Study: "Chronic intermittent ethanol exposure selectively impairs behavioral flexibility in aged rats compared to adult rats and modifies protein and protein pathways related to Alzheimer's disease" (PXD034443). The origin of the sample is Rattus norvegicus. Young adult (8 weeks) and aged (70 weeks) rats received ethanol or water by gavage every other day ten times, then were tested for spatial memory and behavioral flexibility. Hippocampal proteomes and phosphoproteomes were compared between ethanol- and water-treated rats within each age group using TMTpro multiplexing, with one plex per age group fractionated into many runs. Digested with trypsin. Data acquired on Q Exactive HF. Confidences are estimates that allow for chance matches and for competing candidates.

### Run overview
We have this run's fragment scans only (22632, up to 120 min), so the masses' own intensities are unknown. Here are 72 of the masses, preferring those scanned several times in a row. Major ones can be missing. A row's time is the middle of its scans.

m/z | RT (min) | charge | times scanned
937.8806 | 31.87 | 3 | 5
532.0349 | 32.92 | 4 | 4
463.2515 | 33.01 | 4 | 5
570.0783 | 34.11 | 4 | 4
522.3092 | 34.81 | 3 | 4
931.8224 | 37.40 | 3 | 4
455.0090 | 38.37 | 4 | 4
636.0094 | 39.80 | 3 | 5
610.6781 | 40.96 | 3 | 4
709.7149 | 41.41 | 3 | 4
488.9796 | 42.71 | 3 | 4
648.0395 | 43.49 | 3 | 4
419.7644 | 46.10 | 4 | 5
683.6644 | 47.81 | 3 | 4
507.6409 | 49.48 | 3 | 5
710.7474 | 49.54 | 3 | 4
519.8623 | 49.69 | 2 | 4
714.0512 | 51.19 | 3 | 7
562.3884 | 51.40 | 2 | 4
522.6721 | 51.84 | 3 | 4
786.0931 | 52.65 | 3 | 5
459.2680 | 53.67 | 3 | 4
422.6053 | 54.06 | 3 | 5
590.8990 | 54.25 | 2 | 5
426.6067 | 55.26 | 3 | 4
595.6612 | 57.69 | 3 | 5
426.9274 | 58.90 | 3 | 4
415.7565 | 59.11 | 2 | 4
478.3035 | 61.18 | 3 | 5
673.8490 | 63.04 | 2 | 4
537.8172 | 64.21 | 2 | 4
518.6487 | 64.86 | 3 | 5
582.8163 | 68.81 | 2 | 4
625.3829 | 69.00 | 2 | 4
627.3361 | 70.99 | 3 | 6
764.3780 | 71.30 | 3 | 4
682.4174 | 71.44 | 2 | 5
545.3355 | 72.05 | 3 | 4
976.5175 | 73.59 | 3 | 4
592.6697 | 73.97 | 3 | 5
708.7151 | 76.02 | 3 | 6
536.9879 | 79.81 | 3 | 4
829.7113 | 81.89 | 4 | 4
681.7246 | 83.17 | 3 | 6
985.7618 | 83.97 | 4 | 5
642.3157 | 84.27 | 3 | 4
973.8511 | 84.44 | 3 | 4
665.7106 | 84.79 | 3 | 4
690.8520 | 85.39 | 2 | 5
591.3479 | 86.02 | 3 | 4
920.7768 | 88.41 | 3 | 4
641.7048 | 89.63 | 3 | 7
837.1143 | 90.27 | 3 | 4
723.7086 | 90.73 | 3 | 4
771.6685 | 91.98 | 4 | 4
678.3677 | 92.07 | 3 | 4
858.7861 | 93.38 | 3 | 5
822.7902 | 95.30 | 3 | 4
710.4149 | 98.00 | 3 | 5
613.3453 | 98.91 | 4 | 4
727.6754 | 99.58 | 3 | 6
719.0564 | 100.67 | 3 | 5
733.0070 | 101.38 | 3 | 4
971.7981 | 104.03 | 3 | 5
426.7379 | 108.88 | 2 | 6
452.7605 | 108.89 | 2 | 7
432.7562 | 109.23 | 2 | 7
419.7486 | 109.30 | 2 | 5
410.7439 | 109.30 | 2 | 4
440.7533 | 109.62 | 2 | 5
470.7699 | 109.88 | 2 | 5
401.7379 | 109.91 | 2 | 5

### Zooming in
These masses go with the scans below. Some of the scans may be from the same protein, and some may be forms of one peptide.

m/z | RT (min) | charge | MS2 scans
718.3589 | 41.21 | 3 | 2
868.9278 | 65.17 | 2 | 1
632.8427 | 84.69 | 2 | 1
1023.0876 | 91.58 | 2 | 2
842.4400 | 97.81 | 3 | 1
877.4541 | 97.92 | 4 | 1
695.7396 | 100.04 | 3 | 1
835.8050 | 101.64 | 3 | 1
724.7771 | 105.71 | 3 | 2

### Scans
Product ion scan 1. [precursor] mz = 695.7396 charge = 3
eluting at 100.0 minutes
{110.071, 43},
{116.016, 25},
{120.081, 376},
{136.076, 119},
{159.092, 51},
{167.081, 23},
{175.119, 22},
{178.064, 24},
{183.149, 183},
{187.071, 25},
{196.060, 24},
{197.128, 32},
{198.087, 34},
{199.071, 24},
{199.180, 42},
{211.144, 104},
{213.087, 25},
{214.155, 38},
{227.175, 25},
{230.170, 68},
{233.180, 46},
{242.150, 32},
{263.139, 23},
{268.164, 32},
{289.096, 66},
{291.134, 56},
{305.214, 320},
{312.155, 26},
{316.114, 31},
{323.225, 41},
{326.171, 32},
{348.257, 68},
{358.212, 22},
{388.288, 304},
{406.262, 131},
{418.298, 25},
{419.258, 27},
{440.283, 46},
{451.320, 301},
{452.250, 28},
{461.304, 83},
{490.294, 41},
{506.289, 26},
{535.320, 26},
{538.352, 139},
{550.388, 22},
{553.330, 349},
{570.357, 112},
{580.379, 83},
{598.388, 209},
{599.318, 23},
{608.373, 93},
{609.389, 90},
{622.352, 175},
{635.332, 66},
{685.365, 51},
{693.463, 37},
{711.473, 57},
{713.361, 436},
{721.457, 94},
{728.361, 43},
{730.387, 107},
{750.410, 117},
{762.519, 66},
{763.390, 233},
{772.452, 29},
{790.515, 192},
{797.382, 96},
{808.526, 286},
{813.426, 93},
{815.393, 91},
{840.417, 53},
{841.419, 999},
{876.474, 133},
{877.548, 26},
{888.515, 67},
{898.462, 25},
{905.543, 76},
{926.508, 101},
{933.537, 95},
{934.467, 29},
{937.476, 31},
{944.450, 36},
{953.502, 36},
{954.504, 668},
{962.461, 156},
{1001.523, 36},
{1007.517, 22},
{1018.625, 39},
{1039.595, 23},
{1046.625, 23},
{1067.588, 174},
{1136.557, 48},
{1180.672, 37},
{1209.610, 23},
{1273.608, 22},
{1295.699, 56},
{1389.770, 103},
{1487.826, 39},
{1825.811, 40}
Peaks accounted for:
120.081 → imm(F)
183.149 → PI-CO internal
199.180 → LI-CO internal
211.144 → PI internal
214.155 → QL-CO internal
227.175 → LI internal
242.150 → QL internal
289.096 → C[+57.0215]Q internal
305.214 → whole tag
358.212 → PIF internal
406.262 → b1
451.320 → y1
535.320 → b2-H2O
553.330 → b2
580.379 → y2-H2O
598.388 → y2
685.365 → a3
693.463 → y3-H2O
711.473 → y3
713.361 → b3
790.515 → y4-H2O
808.526 → y4
813.426 → a4
841.419 → b4
888.515 → y5-NH3
905.543 → y5
926.508 → a5
937.476 → b5-NH3
954.504 → b5
1018.625 → y6
1039.595 → a6
1067.588 → b6
1180.672 → b7
1487.826 → b10
Best candidate: [+304.2071]-TFC[+57.0215]QLILD[-18.0106]PIFK[+304.2071]
Match probability: 80%
Alternatives: nothing close

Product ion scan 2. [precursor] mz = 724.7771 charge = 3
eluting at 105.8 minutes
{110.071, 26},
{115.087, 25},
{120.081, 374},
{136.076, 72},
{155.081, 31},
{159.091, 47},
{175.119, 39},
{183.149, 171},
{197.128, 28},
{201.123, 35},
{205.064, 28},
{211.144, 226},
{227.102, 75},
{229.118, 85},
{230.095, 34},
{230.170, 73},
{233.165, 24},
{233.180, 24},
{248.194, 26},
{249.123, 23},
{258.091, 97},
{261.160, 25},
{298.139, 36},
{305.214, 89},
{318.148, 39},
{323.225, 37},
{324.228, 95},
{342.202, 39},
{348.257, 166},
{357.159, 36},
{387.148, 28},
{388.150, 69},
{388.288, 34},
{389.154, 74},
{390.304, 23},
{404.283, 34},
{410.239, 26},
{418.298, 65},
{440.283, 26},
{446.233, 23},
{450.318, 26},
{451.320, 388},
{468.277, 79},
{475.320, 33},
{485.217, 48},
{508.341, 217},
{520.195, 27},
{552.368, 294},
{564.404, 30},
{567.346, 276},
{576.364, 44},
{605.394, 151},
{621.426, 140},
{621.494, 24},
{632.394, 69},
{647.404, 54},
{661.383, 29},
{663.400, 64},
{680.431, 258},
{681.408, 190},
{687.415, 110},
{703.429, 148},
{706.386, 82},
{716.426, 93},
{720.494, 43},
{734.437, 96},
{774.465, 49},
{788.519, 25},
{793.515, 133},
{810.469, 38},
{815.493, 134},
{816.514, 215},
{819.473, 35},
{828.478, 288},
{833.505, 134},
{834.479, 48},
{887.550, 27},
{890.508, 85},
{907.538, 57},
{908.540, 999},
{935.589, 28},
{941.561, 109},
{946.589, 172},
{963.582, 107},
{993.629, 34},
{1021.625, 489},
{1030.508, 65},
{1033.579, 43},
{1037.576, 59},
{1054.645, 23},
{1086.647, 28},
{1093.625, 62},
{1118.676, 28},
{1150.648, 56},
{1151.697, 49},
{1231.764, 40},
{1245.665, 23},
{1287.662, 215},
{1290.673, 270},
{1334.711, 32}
Peaks accounted for:
120.081 → imm(F)
136.076 → imm(Y)
183.149 → IP-CO internal
201.123 → LD-CO internal
211.144 → IP internal
229.118 → LD internal
233.165 → LF-CO internal
261.160 → LF internal
305.214 → whole tag
324.228 → IPL internal
342.202 → ILD internal
440.283 → a1
451.320 → y1
468.277 → b1
552.368 → y2
567.346 → b2
663.400 → y3-H2O
680.431 → b3
681.408 → y3
793.515 → b4
810.469 → y4-H2O
828.478 → y4
908.540 → b5
941.561 → y5
993.629 → a6
1021.625 → b6
1054.645 → y6
1118.676 → b7
1151.697 → y7
1231.764 → b8
Best candidate: [+304.2071]-YVILDIPLLFETK[+304.2071]
Match probability: 99%
Alternatives: nothing close

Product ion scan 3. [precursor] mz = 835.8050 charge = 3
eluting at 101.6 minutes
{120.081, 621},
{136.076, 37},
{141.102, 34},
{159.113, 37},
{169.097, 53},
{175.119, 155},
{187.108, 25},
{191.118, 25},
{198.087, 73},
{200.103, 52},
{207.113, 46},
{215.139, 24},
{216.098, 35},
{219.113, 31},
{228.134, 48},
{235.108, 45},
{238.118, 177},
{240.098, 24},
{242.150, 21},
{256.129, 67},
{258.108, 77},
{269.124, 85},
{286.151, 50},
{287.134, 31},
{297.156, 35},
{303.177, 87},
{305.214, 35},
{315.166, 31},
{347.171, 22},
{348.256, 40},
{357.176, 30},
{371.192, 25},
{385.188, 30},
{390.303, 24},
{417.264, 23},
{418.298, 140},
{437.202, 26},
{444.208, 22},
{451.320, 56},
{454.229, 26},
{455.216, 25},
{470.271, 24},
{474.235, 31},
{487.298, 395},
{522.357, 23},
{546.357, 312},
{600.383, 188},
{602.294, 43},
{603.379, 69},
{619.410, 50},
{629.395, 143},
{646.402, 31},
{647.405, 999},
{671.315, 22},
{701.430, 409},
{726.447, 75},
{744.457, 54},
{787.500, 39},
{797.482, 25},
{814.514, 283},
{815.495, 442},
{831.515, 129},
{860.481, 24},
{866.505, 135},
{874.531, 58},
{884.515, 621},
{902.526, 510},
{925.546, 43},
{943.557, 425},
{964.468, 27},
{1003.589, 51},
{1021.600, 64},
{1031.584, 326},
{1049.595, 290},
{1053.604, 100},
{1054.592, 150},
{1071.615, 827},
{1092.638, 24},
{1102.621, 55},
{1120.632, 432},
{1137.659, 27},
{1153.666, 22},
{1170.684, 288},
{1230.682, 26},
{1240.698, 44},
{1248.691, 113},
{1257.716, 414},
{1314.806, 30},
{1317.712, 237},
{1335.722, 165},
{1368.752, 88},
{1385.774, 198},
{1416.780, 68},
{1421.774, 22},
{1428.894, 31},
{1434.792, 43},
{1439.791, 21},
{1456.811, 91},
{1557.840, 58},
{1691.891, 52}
Peaks accounted for:
120.081 → imm(F)
141.102 → PA-CO internal
159.113 → SV-CO internal
169.097 → PA internal
175.119 → y1
187.108 → SV internal
191.118 → FA-CO internal
198.087 → QS-H2O internal
200.103 → AQ internal
207.113 → SF-CO internal
215.139 → LT internal
216.098 → QS internal
219.113 → FA internal
228.134 → VQ internal
235.108 → SF internal
238.118 → PAS-H2O internal
240.098 → QE-H2O internal
242.150 → LQ internal
256.129 → PAS internal
258.108 → QE internal
269.124 → AQS-H2O internal
286.151 → y2-NH3
287.134 → AQS internal
297.156 → QSV-H2O internal
303.177 → y2
305.214 → whole tag
315.166 → QSV internal
347.171 → FAQ internal
357.176 → VQE internal
371.192 → QEL internal
390.303 → a1
418.298 → b1
444.208 → SVQE internal
470.271 → y4-NH3
474.235 → PASFA internal
487.298 → y4
546.357 → b2
600.383 → y5
602.294 → PASFAQ internal
619.410 → a3
629.395 → b3-H2O
647.405 → b3
701.430 → y6
726.447 → b4-H2O
744.457 → b4
787.500 → a5
797.482 → b5-H2O
814.514 → y7
815.495 → b5
874.531 → a6
884.515 → b6-H2O
902.526 → b6
925.546 → y8-H2O
943.557 → y8
1021.600 → a7
1031.584 → b7-H2O
1049.595 → b7
1053.604 → y9-H2O
1054.592 → y9-NH3
1071.615 → y9
1092.638 → a8
1102.621 → b8-H2O
1120.632 → b8
1153.666 → y10-NH3
1170.684 → y10
1230.682 → b9-H2O
1240.698 → y11-NH3
1248.691 → b9
1257.716 → y11
1317.712 → b10-H2O
1335.722 → b10
1368.752 → y12-NH3
1385.774 → y12
1416.780 → b11-H2O
1434.792 → b11
1439.791 → y13-NH3
1456.811 → y13
1691.891 → b13
Best candidate: [+304.2071]-LQTPASFAQSVQELTIALQR
Match probability: 99%
Alternatives: nothing close

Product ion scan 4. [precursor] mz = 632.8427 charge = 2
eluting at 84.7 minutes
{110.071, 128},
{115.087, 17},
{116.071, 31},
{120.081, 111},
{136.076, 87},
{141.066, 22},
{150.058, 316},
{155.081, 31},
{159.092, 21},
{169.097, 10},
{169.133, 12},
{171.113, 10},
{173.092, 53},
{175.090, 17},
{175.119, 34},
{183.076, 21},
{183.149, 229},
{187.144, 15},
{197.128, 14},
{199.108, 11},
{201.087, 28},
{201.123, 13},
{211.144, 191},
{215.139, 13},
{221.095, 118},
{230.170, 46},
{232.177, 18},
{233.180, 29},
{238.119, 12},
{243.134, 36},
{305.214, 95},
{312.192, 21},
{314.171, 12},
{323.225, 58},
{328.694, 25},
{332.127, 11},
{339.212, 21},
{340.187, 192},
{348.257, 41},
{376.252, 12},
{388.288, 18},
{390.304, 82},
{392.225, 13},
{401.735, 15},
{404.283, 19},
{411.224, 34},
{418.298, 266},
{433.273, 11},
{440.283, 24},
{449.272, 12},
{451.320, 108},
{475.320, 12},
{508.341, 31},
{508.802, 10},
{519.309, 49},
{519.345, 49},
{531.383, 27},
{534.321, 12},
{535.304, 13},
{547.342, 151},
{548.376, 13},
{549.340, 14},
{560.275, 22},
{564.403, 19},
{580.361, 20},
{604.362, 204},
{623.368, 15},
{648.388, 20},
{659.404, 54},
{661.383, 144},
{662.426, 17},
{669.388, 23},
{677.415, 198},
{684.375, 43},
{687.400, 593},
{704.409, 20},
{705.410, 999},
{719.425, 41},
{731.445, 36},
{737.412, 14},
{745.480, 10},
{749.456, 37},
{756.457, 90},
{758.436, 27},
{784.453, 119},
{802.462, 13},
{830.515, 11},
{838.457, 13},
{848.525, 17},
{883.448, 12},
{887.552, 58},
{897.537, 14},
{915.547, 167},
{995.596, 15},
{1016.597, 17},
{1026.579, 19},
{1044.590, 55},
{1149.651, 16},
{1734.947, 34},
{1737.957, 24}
Peaks accounted for:
150.058 → y1
171.113 → TP-CO internal
173.092 → EA-CO internal
183.076 → EA-H2O internal
183.149 → PL-CO internal
199.108 → TP internal
201.087 → EA internal
211.144 → PL internal
215.139 → LE-CO internal
221.095 → y2
243.134 → LE internal
305.214 → whole tag
312.192 → TPL internal
314.171 → LEA internal
332.127 → y3-H2O
340.187 → PLE internal
390.304 → a1
411.224 → PLEA internal
418.298 → b1
519.345 → a2
547.342 → b2
560.275 → y5
604.362 → b3
677.415 → a4
687.400 → b4-H2O
705.410 → b4
784.453 → b5-H2O
802.462 → b5
887.552 → a6
897.537 → b6-H2O
915.547 → b6
1016.597 → a7
1026.579 → b7-H2O
1044.590 → b7
Best candidate: [+304.2071]-IEGTPLEAM
Match probability: 99%
Alternatives: nothing close

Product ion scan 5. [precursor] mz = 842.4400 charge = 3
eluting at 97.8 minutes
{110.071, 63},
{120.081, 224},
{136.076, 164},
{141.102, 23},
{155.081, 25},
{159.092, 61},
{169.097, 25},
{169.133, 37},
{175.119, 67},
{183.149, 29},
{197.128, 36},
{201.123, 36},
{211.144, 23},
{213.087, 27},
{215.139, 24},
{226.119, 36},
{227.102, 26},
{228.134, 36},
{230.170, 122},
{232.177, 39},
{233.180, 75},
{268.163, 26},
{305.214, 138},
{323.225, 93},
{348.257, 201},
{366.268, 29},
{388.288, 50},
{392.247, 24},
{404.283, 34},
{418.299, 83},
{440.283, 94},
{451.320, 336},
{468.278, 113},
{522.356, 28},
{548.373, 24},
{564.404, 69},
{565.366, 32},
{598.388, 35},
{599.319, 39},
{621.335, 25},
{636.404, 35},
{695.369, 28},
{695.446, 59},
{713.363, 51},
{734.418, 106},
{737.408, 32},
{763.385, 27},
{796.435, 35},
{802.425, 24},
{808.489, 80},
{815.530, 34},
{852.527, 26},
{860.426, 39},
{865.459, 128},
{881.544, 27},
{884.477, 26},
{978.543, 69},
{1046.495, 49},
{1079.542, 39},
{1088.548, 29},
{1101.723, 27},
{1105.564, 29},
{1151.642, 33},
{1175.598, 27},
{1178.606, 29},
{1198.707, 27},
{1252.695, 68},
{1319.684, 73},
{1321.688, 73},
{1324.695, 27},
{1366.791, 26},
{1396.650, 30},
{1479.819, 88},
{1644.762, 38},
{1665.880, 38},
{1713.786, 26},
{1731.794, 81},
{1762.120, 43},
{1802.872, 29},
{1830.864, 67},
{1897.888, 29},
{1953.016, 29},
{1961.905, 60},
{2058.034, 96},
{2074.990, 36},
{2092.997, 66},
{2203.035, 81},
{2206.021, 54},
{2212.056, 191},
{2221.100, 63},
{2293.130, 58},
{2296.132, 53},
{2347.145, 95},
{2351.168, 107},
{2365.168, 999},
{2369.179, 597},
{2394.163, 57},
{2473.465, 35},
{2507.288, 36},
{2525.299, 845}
Peaks accounted for: nothing assigned
Best candidate: unassigned

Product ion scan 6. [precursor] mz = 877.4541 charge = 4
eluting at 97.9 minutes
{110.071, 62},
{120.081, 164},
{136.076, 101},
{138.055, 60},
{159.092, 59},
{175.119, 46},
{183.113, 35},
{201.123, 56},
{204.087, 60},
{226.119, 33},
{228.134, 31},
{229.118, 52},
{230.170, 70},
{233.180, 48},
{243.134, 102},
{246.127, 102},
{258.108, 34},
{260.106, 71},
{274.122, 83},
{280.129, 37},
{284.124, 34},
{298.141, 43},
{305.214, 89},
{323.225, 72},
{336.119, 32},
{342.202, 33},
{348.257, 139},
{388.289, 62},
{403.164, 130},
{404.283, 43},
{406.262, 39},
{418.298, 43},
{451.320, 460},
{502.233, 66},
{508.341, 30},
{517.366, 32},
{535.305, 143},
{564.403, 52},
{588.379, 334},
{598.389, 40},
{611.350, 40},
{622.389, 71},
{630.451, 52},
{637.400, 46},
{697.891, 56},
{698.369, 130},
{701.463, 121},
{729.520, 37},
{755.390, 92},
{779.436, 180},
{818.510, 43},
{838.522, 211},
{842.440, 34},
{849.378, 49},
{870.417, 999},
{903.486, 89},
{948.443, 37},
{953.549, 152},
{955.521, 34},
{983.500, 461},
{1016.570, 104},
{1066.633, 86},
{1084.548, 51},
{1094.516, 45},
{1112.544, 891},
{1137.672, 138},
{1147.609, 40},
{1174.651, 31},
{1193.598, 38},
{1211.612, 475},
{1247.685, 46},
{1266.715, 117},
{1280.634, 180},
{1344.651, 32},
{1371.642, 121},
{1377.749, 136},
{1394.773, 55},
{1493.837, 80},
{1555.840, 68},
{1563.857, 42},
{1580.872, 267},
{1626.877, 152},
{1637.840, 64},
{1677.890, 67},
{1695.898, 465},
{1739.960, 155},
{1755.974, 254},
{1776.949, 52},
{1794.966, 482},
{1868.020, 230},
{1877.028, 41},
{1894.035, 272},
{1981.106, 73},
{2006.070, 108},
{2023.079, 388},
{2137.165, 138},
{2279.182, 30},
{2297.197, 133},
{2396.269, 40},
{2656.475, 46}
Peaks accounted for:
110.071 → imm(H)
136.076 → imm(Y)
201.123 → DL-CO internal
228.134 → VQ internal
229.118 → DL internal
243.134 → LE internal
246.127 → C[+57.0215]I-CO internal
258.108 → QE internal
260.106 → VC[+57.0215] internal
274.122 → C[+57.0215]I internal
305.214 → whole tag
336.119 → YGD internal
342.202 → LEV internal
403.164 → C[+57.0215]IE internal
406.262 → b1
451.320 → y1
502.233 → LEVC[+57.0215] internal
535.305 → b2
588.379 → y2
697.891 → y9++
698.369 → b3
701.463 → y3
755.390 → b4
838.522 → y4
870.417 → b5
953.549 → y5
983.500 → b6
1066.633 → y6
1084.548 → a7
1112.544 → b7
1137.672 → y7
1193.598 → b8-H2O
1211.612 → b8
1266.715 → y8
1371.642 → b9
1377.749 → y9-NH3
1394.773 → y9
1493.837 → y10
1563.857 → y11-NH3
1580.872 → y11
1677.890 → y12-H2O
1695.898 → y12
1776.949 → y13-H2O
1794.966 → y13
1894.035 → y14
2023.079 → y15
2279.182 → y17-NH3
Best candidate: [+304.2071]-TEYGDLEVC[+57.0215]IEVVDSVQEAIDHIHK[+304.2071]
Match probability: 99%
Alternatives: nothing close

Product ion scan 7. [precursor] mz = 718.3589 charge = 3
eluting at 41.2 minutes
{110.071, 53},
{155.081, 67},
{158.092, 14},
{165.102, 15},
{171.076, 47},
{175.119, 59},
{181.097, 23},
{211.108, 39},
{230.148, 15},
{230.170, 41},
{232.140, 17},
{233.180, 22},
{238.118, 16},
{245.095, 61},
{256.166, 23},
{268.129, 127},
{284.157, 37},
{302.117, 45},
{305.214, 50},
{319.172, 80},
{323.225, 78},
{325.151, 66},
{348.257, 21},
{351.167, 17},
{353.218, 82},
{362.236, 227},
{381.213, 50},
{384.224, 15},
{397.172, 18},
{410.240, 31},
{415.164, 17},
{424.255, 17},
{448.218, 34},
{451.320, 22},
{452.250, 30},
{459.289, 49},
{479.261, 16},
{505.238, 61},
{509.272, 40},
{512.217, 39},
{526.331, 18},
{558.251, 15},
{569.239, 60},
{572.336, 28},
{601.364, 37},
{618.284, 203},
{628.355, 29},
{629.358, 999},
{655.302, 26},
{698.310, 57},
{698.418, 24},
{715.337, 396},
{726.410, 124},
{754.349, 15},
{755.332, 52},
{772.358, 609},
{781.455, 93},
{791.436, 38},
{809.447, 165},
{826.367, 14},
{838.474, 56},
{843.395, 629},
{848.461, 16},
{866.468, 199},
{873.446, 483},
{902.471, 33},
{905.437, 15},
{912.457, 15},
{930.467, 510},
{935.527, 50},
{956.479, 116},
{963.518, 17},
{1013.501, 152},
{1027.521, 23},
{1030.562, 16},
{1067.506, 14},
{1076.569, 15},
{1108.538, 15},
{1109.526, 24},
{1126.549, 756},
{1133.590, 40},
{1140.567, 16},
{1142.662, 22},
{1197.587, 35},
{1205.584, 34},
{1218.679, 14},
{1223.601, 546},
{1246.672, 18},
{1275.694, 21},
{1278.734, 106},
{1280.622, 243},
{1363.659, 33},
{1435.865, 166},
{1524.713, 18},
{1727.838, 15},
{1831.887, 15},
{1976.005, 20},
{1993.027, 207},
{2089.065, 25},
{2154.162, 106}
Peaks accounted for: nothing assigned
Best candidate: unknown

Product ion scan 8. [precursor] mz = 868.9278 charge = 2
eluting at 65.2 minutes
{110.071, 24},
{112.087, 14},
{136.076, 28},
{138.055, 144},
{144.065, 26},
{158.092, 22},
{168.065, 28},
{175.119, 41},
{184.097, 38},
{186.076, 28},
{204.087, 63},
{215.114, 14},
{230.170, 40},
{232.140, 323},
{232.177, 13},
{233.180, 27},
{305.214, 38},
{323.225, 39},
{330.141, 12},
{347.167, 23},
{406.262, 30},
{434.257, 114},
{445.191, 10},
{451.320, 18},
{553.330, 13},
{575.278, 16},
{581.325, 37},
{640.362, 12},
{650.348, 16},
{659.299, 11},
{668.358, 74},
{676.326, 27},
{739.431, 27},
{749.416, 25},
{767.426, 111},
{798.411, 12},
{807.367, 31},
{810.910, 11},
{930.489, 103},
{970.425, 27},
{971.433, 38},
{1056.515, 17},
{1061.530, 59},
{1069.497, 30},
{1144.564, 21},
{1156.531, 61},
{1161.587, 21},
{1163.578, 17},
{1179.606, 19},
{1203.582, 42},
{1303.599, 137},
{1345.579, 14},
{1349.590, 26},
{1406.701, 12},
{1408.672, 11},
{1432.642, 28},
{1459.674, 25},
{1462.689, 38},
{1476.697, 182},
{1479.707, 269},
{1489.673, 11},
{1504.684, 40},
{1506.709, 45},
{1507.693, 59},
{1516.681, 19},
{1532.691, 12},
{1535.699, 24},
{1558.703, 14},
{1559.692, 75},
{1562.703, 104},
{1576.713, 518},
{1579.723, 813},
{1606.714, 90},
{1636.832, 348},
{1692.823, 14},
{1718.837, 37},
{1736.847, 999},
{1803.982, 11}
Peaks accounted for:
112.087 → imm(R-NH3)
136.076 → imm(Y)
158.092 → y1-NH3
175.119 → y1
215.114 → y2-NH3
232.140 → y2
305.214 → whole tag
330.141 → y3-NH3
347.167 → y3
406.262 → a1
434.257 → b1
445.191 → TK[+100.0160]D internal
553.330 → a2
575.278 → y4
581.325 → b2
640.362 → a3
650.348 → b3-H2O
659.299 → y5-NH3
668.358 → b3
676.326 → y5
739.431 → a4
749.416 → b4-H2O
767.426 → b4
807.367 → y6
930.489 → b5
970.425 → y7
1061.530 → b6
1069.497 → y8
1144.564 → b7-H2O
1156.531 → y9
1303.599 → y10
1736.847 → precursor
Best candidate: [+304.2071]-EFSVYMTK[+100.0160]DGR
Match probability: 90%
Alternatives: nothing close

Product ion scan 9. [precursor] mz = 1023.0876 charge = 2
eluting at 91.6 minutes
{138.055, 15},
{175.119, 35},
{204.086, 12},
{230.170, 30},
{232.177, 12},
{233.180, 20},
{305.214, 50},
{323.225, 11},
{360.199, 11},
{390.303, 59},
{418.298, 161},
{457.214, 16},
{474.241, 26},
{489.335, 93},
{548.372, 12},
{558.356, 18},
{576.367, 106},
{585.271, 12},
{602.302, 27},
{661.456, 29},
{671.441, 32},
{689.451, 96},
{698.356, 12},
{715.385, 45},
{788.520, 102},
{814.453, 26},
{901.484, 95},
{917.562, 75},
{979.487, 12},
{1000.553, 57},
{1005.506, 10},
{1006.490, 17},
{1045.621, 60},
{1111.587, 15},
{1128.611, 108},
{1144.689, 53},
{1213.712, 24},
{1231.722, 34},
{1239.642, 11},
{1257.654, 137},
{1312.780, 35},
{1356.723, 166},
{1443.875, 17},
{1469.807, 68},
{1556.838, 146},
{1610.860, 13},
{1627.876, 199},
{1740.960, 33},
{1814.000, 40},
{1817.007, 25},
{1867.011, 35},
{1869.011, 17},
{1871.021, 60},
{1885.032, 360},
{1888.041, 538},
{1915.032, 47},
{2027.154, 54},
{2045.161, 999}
Peaks accounted for:
175.119 → y1
305.214 → whole tag
360.199 → y3
390.303 → a1
418.298 → b1
457.214 → y4-NH3
474.241 → y4
489.335 → b2
548.372 → a3
558.356 → b3-H2O
576.367 → b3
585.271 → y5-NH3
602.302 → y5
661.456 → a4
671.441 → b4-H2O
689.451 → b4
698.356 → y6-NH3
715.385 → y6
788.520 → b5
814.453 → y7
901.484 → y8
917.562 → b6
1000.553 → y9
1045.621 → b7
1111.587 → y10-NH3
1128.611 → y10
1144.689 → b8
1213.712 → b9-H2O
1231.722 → b9
1239.642 → y11-H2O
1257.654 → y11
1312.780 → b10-H2O
1356.723 → y12
1443.875 → b11
1469.807 → y13
1556.838 → y14
1610.860 → y15-NH3
1627.876 → y15
2045.161 → precursor
Best candidate: [+304.2071]-LASIVEQVSVLQNQGR
Match probability: 99%
Alternatives: nothing close

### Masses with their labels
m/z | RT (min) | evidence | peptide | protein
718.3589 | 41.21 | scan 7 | unknown | -
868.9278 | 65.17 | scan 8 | [+304.2071]-EFSVYMTK[+100.0160]DGR | Got2
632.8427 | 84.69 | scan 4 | [+304.2071]-IEGTPLEAM | Ndufb3
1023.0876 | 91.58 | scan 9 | [+304.2071]-LASIVEQVSVLQNQGR | Aldh18a1
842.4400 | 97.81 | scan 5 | unknown | -
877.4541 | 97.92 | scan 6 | [+304.2071]-TEYGDLEVC[+57.0215]IEVVDSVQEAIDHIHK[+304.2071] | Aldh18a1
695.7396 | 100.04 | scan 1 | [+304.2071]-TFC[+57.0215]QLILD[-18.0106]PIFK[+304.2071] (uncertain) | Eef2, if the peptide is right
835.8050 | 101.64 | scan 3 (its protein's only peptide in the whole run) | [+304.2071]-LQTPASFAQSVQELTIALQR | Rc3h1 (rests on one peptide)
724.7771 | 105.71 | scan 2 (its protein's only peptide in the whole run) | [+304.2071]-YVILDIPLLFETK[+304.2071] | Dcakd (rests on one peptide)

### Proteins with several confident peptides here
- Scans 6 and 9: 2 peptides of Delta-1-pyrroline-5-carboxylate synthase (Aldh18a1, A0A8I6AAN3). These scans cover residues 95-110 and 666-690 of its 795 residues.